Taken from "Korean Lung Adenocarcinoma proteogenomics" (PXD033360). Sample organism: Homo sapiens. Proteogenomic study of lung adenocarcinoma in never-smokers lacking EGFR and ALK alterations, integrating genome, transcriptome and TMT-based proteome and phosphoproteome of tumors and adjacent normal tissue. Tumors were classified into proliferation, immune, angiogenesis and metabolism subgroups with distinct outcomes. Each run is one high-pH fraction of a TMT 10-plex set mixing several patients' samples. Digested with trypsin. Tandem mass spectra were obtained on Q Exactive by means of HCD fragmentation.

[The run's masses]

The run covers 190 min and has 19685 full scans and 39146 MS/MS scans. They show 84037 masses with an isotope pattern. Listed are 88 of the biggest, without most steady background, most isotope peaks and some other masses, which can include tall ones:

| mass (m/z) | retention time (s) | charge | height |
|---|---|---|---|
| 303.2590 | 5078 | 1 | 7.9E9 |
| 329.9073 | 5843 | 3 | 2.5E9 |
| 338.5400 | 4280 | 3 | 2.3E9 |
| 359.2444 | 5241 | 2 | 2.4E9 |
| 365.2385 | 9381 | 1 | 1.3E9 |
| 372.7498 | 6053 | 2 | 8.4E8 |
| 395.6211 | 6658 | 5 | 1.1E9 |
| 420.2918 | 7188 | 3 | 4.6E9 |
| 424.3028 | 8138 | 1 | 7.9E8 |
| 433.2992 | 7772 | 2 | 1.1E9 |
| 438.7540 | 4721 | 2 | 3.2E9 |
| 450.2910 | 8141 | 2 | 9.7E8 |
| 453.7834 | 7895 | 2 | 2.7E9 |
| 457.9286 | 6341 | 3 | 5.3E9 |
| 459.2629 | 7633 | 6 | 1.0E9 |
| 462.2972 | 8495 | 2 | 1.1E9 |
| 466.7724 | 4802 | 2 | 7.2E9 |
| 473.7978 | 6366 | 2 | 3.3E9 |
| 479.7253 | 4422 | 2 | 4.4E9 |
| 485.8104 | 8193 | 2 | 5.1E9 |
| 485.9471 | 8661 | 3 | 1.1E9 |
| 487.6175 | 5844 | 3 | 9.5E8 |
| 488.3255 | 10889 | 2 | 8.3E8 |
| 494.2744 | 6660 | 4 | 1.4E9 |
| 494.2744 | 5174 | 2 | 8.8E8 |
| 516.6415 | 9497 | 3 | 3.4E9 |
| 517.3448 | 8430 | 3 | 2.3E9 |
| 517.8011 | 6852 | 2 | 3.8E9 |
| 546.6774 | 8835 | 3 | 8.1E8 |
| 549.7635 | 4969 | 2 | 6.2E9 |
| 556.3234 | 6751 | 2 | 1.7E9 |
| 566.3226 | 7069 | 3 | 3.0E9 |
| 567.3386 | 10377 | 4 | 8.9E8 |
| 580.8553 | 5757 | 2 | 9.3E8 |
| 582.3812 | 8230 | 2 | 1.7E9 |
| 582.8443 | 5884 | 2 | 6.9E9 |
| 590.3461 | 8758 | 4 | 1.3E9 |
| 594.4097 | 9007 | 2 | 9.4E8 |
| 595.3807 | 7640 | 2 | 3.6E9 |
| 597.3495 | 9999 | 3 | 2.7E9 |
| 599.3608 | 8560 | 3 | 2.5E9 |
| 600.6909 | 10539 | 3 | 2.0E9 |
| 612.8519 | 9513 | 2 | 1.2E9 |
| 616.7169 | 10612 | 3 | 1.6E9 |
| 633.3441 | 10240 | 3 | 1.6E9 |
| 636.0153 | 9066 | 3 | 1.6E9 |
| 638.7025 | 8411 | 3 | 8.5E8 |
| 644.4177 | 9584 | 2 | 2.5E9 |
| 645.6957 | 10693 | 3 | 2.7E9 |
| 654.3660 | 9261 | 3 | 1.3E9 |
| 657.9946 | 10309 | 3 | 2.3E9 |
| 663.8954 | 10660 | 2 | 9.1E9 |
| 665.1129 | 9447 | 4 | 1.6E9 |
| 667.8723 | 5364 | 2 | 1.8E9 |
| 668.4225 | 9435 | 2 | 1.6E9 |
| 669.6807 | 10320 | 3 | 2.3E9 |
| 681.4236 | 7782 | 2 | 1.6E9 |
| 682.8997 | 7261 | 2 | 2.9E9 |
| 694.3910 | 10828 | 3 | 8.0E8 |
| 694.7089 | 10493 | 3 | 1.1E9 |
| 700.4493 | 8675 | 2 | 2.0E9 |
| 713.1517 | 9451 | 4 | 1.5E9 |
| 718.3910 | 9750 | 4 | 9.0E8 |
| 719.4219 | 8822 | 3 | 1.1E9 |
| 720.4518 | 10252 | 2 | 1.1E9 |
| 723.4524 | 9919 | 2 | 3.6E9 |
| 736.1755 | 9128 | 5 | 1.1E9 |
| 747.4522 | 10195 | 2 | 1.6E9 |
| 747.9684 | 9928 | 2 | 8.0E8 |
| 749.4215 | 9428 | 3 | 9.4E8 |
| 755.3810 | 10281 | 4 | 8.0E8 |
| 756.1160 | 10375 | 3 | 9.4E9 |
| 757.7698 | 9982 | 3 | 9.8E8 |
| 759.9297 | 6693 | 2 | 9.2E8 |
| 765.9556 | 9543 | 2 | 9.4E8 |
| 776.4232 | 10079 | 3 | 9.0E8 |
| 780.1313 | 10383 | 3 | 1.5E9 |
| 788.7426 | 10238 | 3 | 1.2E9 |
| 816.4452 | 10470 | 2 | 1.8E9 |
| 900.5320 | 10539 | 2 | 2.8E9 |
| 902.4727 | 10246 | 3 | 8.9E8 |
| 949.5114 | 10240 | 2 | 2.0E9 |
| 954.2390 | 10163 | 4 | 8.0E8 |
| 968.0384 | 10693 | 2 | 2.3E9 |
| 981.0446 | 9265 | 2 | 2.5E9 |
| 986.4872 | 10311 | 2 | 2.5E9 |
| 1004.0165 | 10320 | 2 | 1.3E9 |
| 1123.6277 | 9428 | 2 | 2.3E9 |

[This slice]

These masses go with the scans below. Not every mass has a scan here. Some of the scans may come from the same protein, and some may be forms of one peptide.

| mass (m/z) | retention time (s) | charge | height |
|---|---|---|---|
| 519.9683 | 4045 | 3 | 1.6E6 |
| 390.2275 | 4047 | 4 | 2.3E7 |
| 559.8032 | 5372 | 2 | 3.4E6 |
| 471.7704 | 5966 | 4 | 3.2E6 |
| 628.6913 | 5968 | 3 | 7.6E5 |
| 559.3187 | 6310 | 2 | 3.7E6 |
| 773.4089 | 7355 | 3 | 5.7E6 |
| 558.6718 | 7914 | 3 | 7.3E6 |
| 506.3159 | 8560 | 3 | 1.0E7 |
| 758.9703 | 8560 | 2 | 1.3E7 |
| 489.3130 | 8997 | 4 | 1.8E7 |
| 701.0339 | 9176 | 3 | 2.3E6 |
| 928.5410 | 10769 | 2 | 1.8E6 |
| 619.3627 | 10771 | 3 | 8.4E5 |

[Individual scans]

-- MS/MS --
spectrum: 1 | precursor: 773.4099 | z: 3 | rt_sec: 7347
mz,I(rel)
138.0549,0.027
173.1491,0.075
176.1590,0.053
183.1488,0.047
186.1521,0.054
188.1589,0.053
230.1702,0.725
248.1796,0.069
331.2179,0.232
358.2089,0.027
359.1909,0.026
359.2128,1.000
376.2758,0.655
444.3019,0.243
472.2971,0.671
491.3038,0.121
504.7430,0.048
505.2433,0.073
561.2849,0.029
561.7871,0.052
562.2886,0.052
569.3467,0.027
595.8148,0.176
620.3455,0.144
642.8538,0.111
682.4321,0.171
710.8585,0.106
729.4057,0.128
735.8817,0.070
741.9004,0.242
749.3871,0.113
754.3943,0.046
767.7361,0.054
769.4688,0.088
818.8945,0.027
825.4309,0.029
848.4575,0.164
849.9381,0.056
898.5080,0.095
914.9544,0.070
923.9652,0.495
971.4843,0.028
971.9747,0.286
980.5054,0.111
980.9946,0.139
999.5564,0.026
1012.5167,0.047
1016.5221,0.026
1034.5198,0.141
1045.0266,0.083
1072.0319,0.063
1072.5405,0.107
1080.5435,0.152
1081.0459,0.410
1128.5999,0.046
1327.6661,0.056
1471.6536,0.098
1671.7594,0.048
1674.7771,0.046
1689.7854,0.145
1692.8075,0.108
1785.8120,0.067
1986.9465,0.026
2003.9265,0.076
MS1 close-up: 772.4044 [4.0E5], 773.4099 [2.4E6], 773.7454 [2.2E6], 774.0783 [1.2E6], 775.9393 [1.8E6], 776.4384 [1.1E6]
Peak identities: {"376.2758": "y1 +K(+229.16)", "491.3038": "y2 +D", "620.3455": "y3 +E", "749.3871": "y4 +E", "848.4575": "y5 +V", "1034.5198": "y7 +GE", "595.8148": "y8^2 +R", "710.8585": "y10^2 +TE", "818.8945": "y12^2 +SE", "923.9652": "y14^2 +PL", "980.5054": "y15^2 +I", "359.2128": "b1 +(+229.16)-E", "472.2971": "b2 +I", "569.3467": "b3 +P", "682.4321": "b4 +L", "769.4688": "b5 +S", "898.5080": "b6 +E", "999.5564": "b7 +T", "1128.5999": "b8 +E", "642.8538": "b9^2 +R", "735.8817": "b11^2 +GE", "849.9381": "b13^2 +VE", "971.9747": "b15^2 +ED", "914.9544": "y14-H2O^2", "331.2179": "a1", "444.3019": "a2", "767.7361": "precursor-NH3^3", "230.1702": "cleaved tag"}
Rank 1: (+229.16)-EIPLSETERGEVEEDK(+229.16)
Estimated confidence: 99%
Could also be: none in contention
From: Golgin subfamily B member 1 (GOLGB1, Q14789)

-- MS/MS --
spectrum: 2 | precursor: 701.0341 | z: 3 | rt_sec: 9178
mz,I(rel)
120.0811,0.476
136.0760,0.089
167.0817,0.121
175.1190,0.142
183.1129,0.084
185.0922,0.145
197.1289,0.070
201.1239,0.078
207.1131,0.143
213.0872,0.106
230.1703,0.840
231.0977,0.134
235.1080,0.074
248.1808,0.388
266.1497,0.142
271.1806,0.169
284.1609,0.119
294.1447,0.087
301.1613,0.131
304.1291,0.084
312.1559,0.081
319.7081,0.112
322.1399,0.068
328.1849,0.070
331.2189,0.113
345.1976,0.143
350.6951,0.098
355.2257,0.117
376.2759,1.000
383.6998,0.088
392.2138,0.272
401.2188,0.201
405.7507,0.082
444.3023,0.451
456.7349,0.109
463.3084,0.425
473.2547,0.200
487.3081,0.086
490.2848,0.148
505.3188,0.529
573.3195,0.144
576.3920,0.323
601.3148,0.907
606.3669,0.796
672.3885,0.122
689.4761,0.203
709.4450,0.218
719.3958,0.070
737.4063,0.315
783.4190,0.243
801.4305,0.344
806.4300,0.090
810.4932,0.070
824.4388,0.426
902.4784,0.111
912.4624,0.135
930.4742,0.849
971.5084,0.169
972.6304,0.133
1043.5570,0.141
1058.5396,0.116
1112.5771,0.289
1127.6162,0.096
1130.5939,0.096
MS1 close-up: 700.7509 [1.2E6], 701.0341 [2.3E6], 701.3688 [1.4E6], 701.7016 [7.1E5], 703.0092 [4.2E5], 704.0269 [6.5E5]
Peak identities: {"376.2759": "y1 +K(+229.16)", "505.3188": "y2 +E", "606.3669": "y3 +T", "737.4063": "y4 +M", "824.4388": "y5 +S", "971.5084": "y6 +F", "1058.5396": "y7 +S", "345.1976": "b1 +(+229.16)-D", "473.2547": "b2 +Q", "601.3148": "b3 +Q", "801.4305": "b5 +VT", "930.4742": "b6 +E", "1043.5570": "b7 +I", "1130.5939": "b8 +S", "487.3081": "y2-H2O", "719.3958": "y4-H2O", "806.4300": "y5-H2O", "783.4190": "b5-H2O", "912.4624": "b6-H2O", "1112.5771": "b8-H2O", "573.3195": "a3", "902.4784": "a6", "183.1129": "internal VT-H2O", "201.1239": "internal VT", "207.1131": "internal SF-CO", "213.0872": "internal TE-H2O", "231.0977": "internal TE", "235.1080": "internal SF", "304.1291": "internal SFS-H2O", "322.1399": "internal SFS", "120.0811": "Imm-F", "230.1703": "cleaved tag"}
Rank 1: (+229.16)-DQQVTEISFSMTEK(+229.16)
Estimated confidence: 99%
Could also be: none in contention
From: Golgin subfamily B member 1 (GOLGB1, Q14789)

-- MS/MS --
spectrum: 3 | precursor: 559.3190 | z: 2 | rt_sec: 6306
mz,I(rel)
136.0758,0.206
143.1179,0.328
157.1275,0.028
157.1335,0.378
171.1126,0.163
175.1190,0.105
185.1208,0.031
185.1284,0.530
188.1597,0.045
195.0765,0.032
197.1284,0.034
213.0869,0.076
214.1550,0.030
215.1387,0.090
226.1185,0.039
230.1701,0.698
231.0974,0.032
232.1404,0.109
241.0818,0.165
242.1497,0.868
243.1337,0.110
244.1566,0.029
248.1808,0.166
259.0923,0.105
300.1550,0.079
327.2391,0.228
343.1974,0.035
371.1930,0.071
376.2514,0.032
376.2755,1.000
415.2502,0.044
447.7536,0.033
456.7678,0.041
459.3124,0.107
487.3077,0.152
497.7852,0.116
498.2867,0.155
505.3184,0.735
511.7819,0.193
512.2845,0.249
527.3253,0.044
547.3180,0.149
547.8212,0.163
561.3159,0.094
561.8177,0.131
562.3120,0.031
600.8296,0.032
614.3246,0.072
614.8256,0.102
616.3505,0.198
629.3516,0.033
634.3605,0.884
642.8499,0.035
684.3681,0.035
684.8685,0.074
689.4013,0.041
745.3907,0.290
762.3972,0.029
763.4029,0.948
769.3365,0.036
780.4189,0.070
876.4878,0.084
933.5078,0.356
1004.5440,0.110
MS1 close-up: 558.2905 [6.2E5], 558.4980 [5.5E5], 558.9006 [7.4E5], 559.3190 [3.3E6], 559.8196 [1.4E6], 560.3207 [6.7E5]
Peak identities: {"376.2755": "y1 +K(+229.16)", "505.3184": "y2 +E", "634.3605": "y3 +E", "763.4029": "y4 +E", "876.4878": "y5 +L", "933.5078": "y6 +G", "1004.5440": "y7 +A", "185.1284": "b2 +IA", "242.1497": "b3 +G", "487.3077": "y2-H2O", "616.3505": "y3-H2O", "745.3907": "y4-H2O", "157.1335": "a2", "214.1550": "a3", "143.1179": "internal GL-CO", "171.1126": "internal GL", "215.1387": "internal LE-CO", "231.0974": "internal EE-CO", "241.0818": "internal EE-H2O", "243.1337": "internal LE", "259.0923": "internal EE", "300.1550": "internal GLE", "371.1930": "internal AGLE", "230.1701": "cleaved tag"}
Rank 1: IAGLEEEK(+229.16)
Estimated confidence: 99%
Could also be: none in contention
From: Golgin subfamily B member 1 (GOLGB1, Q14789)

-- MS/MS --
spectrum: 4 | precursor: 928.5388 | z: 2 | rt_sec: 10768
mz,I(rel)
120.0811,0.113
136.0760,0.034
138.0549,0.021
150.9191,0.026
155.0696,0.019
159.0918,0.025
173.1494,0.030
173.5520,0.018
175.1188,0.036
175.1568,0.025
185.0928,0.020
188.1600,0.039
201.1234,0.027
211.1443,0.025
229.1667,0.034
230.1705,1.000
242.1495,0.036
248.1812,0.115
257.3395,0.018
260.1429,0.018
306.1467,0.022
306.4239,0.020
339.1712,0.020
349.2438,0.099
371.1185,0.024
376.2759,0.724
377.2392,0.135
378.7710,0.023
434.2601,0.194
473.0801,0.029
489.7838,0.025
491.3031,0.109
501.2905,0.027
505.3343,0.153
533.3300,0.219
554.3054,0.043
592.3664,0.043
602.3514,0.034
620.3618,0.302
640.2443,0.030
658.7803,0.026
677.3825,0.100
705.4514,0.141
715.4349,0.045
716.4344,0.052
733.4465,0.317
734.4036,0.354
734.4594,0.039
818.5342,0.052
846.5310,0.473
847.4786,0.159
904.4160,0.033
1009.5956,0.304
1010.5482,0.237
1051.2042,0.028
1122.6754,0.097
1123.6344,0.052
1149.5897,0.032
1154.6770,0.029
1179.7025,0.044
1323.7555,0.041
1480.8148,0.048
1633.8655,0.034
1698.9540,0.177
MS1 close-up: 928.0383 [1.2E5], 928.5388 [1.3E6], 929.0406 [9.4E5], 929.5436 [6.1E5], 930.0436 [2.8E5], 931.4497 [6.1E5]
Peak identities: {"376.2759": "y1 +K(+229.16)", "491.3031": "y2 +D", "677.3825": "y3 +W", "734.4036": "y4 +G", "1010.5482": "y6 +YI", "1123.6344": "y7 +L", "1323.7555": "y9 +SL", "377.2392": "b1 +(+229.16)-F", "434.2601": "b2 +G", "533.3300": "b3 +V", "620.3618": "b4 +S", "733.4465": "b5 +L", "846.5310": "b6 +L", "1009.5956": "b7 +Y", "1122.6754": "b8 +I", "1179.7025": "b9 +G", "1480.8148": "b11 +WD", "602.3514": "b4-H2O", "715.4349": "b5-H2O", "349.2438": "a1", "505.3343": "a3", "592.3664": "a4", "705.4514": "a5", "818.5342": "a6", "201.1234": "internal SL", "120.0811": "Imm-F", "136.0760": "Imm-Y", "159.0918": "Imm-W", "230.1705": "cleaved tag"}
Rank 1: (+229.16)-FGVSLLYIGWDK(+229.16)
Estimated confidence: 99%
Could also be: none in contention
From: Proteasome subunit alpha type-4 (PSMA4, P25789)

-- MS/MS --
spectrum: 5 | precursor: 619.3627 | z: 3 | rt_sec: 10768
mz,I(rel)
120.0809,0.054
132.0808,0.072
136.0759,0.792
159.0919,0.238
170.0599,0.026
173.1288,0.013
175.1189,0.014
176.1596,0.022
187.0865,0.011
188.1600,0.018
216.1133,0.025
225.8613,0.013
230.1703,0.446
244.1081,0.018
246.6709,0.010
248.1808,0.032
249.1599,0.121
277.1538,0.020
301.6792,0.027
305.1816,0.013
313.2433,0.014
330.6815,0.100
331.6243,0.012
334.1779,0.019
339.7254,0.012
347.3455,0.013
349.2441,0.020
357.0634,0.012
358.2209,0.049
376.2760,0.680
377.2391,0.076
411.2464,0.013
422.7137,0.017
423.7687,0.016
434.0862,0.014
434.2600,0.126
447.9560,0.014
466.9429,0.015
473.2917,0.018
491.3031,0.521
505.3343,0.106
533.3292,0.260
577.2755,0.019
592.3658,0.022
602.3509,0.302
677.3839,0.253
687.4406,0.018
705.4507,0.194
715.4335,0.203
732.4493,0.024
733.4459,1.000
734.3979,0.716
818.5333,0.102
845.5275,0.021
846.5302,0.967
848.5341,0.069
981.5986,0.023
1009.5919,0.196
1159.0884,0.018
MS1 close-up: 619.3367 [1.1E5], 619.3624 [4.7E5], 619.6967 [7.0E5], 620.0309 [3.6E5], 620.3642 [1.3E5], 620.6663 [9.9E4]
The same neutral mass as scan 4, in a different charge state and at about the same time. The peaks in common include that scan's b3, b5, b6, b7, y1, y2, y3 and y4.
Peak identities: {"376.2760": "y1 +K(+229.16)", "491.3031": "y2 +D", "677.3839": "y3 +W", "734.3979": "y4 +G", "377.2391": "b1 +(+229.16)-F", "434.2600": "b2 +G", "533.3292": "b3 +V", "733.4459": "b5 +SL", "846.5302": "b6 +L", "1009.5919": "b7 +Y", "473.2917": "y2-H2O", "330.6815": "y3-NH3^2", "602.3509": "b4-H2O", "715.4335": "b5-H2O", "349.2441": "a1", "505.3343": "a3", "705.4507": "a5", "818.5333": "a6", "981.5986": "a7", "216.1133": "internal GW-CO", "244.1081": "internal GW", "249.1599": "internal LY-CO", "277.1538": "internal LY", "334.1779": "internal YIG", "120.0809": "Imm-F", "136.0759": "Imm-Y", "159.0919": "Imm-W", "230.1703": "cleaved tag"}
Rank 1: (+229.16)-FGVSLLYIGWDK(+229.16)
Estimated confidence: 99%
Could also be: none in contention
From: Proteasome subunit alpha type-4 (PSMA4, P25789)

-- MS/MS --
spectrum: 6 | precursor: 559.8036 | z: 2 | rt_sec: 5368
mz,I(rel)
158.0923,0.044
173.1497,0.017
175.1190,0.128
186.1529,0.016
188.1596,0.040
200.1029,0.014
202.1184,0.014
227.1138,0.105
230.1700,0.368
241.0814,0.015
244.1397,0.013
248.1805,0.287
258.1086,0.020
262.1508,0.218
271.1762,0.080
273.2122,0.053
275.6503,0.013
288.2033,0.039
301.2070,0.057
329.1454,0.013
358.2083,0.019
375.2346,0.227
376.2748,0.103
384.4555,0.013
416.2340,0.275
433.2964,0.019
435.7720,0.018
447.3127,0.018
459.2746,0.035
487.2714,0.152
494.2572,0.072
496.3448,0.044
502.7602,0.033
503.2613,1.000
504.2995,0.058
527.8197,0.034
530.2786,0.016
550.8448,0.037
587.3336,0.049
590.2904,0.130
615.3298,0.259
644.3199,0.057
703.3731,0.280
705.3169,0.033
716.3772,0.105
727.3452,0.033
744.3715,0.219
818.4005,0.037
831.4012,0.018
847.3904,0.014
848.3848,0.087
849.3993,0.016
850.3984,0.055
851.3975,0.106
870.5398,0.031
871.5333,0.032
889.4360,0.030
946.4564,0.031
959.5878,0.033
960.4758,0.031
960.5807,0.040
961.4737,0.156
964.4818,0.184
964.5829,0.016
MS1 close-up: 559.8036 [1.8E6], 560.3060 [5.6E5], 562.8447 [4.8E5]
Peak identities: {"288.2033": "y2 +RL", "375.2346": "y3 +S", "703.3731": "y6 +AQE", "818.4005": "y7 +D", "301.2070": "b1 +(+229.16)-A", "416.2340": "b2 +D", "487.2714": "b3 +A", "615.3298": "b4 +Q", "744.3715": "b5 +E", "831.4012": "b6 +S", "494.2572": "b7^2 +R", "271.1762": "y2-NH3", "358.2083": "y3-NH3", "727.3452": "b5-NH3", "273.2122": "a1", "459.2746": "a3", "587.3336": "a4", "716.3772": "a5", "329.1454": "internal AQE", "230.1700": "cleaved tag"}
Rank 1: (+229.16)-ADAQESRL
Estimated confidence: 99%
Could also be: none in contention
From: 1-phosphatidylinositol 4,5-bisphosphate phosphodiesterase beta-2 (PLCB2, Q00722)

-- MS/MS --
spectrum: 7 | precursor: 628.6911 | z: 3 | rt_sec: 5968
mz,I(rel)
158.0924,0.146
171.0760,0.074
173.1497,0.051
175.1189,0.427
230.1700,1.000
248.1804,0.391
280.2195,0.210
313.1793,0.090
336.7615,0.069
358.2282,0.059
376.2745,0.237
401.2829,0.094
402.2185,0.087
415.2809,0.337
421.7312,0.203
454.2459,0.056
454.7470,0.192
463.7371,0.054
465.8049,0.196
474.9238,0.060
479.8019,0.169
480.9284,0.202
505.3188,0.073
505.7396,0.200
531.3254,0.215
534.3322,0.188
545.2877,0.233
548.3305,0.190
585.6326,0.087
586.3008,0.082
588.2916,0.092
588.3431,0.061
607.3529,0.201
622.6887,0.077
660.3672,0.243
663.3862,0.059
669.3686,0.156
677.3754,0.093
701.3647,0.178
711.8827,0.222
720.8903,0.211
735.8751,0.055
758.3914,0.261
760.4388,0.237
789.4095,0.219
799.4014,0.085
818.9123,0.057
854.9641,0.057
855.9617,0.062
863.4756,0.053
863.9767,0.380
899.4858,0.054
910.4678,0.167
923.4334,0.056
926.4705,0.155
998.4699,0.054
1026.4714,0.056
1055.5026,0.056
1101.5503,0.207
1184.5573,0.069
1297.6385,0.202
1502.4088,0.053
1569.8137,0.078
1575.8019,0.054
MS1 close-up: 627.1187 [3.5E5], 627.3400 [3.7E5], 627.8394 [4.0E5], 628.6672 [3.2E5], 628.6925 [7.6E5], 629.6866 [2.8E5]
Peak identities: {"175.1189": "y1 +R", "531.3254": "y5", "660.3672": "y6 +E", "789.4095": "y7 +E", "926.4705": "y8 +H", "463.7371": "y8^2", "1055.5026": "y9 +E", "1184.5573": "y10 +E", "1297.6385": "y11 +L", "415.2809": "b3^2 +(+229.16)-K(+229.16)LE", "479.8019": "b4^2 +E", "548.3305": "b5^2 +H", "677.3754": "b7^2 +EE", "720.8903": "b8^2 +S", "158.0924": "y1-NH3", "711.8827": "b8-H2O^2", "622.6887": "precursor-H2O^3", "230.1700": "cleaved tag"}
Rank 1: (+229.16)-K(+229.16)LEEHEESLVGR
Estimated confidence: 99%
Could also be: none in contention
From: Golgin subfamily B member 1 (GOLGB1, Q14789)

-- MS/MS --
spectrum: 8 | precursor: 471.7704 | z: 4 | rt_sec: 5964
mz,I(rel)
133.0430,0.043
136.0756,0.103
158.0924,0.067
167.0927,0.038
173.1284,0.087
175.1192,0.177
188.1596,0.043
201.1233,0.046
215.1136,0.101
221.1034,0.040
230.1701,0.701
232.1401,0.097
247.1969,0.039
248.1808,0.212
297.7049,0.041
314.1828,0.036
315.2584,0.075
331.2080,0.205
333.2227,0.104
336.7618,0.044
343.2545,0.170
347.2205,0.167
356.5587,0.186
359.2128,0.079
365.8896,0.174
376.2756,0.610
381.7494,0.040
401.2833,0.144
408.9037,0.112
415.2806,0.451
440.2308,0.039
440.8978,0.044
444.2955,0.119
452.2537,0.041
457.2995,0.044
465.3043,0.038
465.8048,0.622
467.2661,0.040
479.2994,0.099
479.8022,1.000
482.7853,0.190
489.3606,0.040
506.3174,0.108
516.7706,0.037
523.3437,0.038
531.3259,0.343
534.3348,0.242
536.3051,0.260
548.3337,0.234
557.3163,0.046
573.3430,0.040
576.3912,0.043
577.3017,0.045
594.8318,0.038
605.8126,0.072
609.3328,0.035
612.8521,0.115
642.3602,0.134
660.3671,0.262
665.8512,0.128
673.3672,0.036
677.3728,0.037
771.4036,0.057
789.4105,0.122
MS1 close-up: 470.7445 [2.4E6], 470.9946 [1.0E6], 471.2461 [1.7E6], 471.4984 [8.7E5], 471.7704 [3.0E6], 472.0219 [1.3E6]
The same neutral mass as scan 7, in a different charge state and at about the same time. The peaks in common include scan 7's b3^2, b4^2, b5^2, b7^2, y1, y5, y6 and y7.
Peak identities: {"175.1192": "y1 +R", "232.1401": "y2 +G", "331.2080": "y3 +V", "444.2955": "y4 +L", "531.3259": "y5 +S", "660.3671": "y6 +E", "789.4105": "y7 +E", "415.2806": "b3^2 +(+229.16)-K(+229.16)LE", "479.8022": "b4^2 +E", "548.3337": "b5^2 +H", "365.8896": "b5^3", "612.8521": "b6^2 +E", "408.9037": "b6^3", "677.3728": "b7^2 +E", "158.0924": "y1-NH3", "215.1136": "y2-NH3", "314.1828": "y3-NH3", "642.3602": "y6-H2O", "771.4036": "y7-H2O", "467.2661": "precursor-H2O^4", "173.1284": "internal SL-CO", "201.1233": "internal SL", "230.1701": "cleaved tag"}
Rank 1: (+229.16)-K(+229.16)LEEHEESLVGR
Estimated confidence: 99%
Could also be: none in contention
From: Golgin subfamily B member 1 (GOLGB1, Q14789)

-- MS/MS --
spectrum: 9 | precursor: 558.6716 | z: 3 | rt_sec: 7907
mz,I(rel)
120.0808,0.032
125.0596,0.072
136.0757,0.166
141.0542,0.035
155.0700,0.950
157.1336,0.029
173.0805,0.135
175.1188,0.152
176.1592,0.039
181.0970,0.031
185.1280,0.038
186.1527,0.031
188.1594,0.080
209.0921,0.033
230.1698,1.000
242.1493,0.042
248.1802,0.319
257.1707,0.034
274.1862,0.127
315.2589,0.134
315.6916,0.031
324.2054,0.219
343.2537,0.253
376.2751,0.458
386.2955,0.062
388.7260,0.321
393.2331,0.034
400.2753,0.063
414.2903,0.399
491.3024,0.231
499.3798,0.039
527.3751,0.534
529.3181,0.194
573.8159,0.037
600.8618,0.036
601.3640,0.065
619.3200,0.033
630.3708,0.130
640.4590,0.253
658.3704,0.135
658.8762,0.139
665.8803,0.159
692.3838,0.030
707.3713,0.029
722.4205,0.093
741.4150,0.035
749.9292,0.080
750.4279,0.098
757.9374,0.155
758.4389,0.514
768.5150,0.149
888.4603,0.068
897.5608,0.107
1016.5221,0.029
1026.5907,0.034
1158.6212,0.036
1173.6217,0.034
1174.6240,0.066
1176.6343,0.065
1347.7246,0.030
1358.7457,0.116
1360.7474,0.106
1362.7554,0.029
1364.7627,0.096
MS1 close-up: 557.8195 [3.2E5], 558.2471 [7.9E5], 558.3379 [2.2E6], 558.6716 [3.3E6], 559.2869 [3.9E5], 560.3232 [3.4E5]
Peak identities: {"376.2751": "y1 +K(+229.16)", "491.3024": "y2 +D", "324.2054": "y3^2 +R", "388.7260": "y4^2 +E", "573.8159": "y7^2 +LQE", "665.8803": "y9^2 +AL", "343.2537": "b1 +(+229.16)-L", "414.2903": "b2 +A", "527.3751": "b3 +L", "640.4590": "b4 +L", "768.5150": "b5 +Q", "897.5608": "b6 +E", "315.6916": "y3-NH3^2", "758.4389": "y4-H2O", "888.4603": "y5-NH3", "1016.5221": "y6-NH3", "315.2589": "a1", "386.2955": "a2", "499.3798": "a3", "157.1336": "internal AL-CO", "185.1280": "internal AL", "242.1493": "internal LQ", "230.1698": "cleaved tag"}
Rank 1: (+229.16)-LALLQEERDK(+229.16) selected as M+1
Estimated confidence: 99%
Could also be: none in contention
From: Golgin subfamily B member 1 (GOLGB1, Q14789)

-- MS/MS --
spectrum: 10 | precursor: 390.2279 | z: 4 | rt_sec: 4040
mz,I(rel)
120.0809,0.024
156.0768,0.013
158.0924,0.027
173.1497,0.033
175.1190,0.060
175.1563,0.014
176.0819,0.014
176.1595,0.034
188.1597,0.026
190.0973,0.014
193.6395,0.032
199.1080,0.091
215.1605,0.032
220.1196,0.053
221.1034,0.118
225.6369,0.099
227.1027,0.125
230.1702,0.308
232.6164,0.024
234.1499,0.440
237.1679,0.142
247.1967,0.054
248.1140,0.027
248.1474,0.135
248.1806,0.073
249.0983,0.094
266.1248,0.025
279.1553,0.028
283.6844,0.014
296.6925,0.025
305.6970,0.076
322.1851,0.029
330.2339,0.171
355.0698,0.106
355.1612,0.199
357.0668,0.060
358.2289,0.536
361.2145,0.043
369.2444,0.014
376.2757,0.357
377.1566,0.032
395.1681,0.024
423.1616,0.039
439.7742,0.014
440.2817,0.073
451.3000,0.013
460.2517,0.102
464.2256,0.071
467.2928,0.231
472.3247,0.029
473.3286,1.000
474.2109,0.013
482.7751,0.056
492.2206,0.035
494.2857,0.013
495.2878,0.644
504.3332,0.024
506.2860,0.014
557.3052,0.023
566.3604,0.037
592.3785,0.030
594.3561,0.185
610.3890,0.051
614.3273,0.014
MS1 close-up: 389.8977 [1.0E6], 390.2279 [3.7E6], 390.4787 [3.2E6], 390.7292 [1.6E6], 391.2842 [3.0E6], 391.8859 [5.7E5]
Peak identities: {"376.2757": "y1 +K(+229.16)", "473.3286": "y2 +P", "237.1679": "y2^2", "610.3890": "y3 +H", "305.6970": "y3^2", "482.7751": "y6^2 +PEQ", "322.1851": "y6^3", "358.2289": "b1 +(+229.16)-Q", "495.2878": "b2 +H", "248.1474": "b2^2", "594.3561": "b3 +V", "592.3785": "y3-H2O", "361.2145": "y4-NH3^2", "330.2339": "a1", "467.2928": "a2", "566.3604": "a3", "199.1080": "internal PE-CO", "227.1027": "internal PE", "266.1248": "internal QH", "355.1612": "internal PEQ", "377.1566": "internal EQH-H2O", "395.1681": "internal EQH", "492.2206": "internal PEQH", "230.1702": "cleaved tag"}
Rank 1: (+229.16)-QHVPEQHPK(+229.16)
Estimated confidence: 99%
Could also be: none in contention
From: Protein unc-45 homolog A (UNC45A, Q9H3U1)

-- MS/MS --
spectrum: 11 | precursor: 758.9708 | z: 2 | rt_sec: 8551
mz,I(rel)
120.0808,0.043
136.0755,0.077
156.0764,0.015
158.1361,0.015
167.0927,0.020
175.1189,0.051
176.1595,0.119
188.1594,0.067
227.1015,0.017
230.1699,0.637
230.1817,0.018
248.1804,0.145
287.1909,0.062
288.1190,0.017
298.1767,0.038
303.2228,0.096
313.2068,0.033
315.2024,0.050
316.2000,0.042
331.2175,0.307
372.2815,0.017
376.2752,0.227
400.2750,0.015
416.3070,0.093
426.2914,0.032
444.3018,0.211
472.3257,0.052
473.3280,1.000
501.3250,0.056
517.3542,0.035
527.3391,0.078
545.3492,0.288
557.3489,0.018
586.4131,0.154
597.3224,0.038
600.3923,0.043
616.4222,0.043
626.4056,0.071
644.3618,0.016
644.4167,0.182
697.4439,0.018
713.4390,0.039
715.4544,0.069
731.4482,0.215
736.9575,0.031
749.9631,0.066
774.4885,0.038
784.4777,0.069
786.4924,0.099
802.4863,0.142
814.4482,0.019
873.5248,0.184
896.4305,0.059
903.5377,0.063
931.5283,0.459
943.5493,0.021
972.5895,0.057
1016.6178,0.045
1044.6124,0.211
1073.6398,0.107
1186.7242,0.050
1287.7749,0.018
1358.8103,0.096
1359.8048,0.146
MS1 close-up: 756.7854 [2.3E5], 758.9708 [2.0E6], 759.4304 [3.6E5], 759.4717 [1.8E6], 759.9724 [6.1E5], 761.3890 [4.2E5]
Peak identities: {"376.2752": "y1 +K(+229.16)", "473.3280": "y2 +P", "586.4131": "y3 +L", "715.4544": "y4 +E", "786.4924": "y5 +A", "873.5248": "y6 +S", "972.5895": "y7 +V", "1073.6398": "y8 +T", "1186.7242": "y9 +I", "331.2175": "b1 +(+229.16)-T", "444.3018": "b2 +I", "545.3492": "b3 +T", "644.4167": "b4 +V", "731.4482": "b5 +S", "802.4863": "b6 +A", "931.5283": "b7 +E", "1044.6124": "b8 +L", "697.4439": "y4-H2O", "426.2914": "b2-H2O", "527.3391": "b3-H2O", "626.4056": "b4-H2O", "713.4390": "b5-H2O", "784.4777": "b6-H2O", "303.2228": "a1", "416.3070": "a2", "517.3542": "a3", "616.4222": "a4", "774.4885": "a6", "903.5377": "a7", "1016.6178": "a8", "749.9631": "precursor-H2O^2", "288.1190": "internal SAE", "230.1699": "cleaved tag"}
Rank 1: (+229.16)-TITVSAELPK(+229.16)
Estimated confidence: 90%
Could also be: (+229.16)-TVATLSILGTRR (5%)
From: Cell adhesion molecule CEACAM5 (CEACAM5, P06731)

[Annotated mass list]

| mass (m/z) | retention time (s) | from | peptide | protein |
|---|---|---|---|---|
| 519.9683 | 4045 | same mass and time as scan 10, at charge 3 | (+229.16)-QHVPEQHPK(+229.16) | UNC45A |
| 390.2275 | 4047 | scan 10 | (+229.16)-QHVPEQHPK(+229.16) | UNC45A |
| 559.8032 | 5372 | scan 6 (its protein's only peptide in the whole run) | (+229.16)-ADAQESRL | PLCB2 (rests on one peptide) |
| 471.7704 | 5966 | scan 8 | (+229.16)-K(+229.16)LEEHEESLVGR | GOLGB1 |
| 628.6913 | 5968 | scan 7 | (+229.16)-K(+229.16)LEEHEESLVGR | GOLGB1 |
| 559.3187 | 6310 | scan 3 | IAGLEEEK(+229.16) | GOLGB1 |
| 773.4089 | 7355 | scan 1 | (+229.16)-EIPLSETERGEVEEDK(+229.16) | GOLGB1 |
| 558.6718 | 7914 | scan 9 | (+229.16)-LALLQEERDK(+229.16) selected as M+1 | GOLGB1 |
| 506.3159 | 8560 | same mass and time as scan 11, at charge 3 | (+229.16)-TITVSAELPK(+229.16) | CEACAM5 |
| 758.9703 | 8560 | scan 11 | (+229.16)-TITVSAELPK(+229.16) | CEACAM5 |
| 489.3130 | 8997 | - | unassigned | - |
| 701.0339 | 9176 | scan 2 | (+229.16)-DQQVTEISFSMTEK(+229.16) | GOLGB1 |
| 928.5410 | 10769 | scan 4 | (+229.16)-FGVSLLYIGWDK(+229.16) | PSMA4 |
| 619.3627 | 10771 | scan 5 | (+229.16)-FGVSLLYIGWDK(+229.16) | PSMA4 |

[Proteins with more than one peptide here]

- Scans 1, 2, 3, 7, 8 and 9: 5 peptides of Golgin subfamily B member 1 (GOLGB1, Q14789). These scans cover residues 260-271, 900-913, 1026-1041, 1541-1550 and 1849-1856 of its 3259 residues.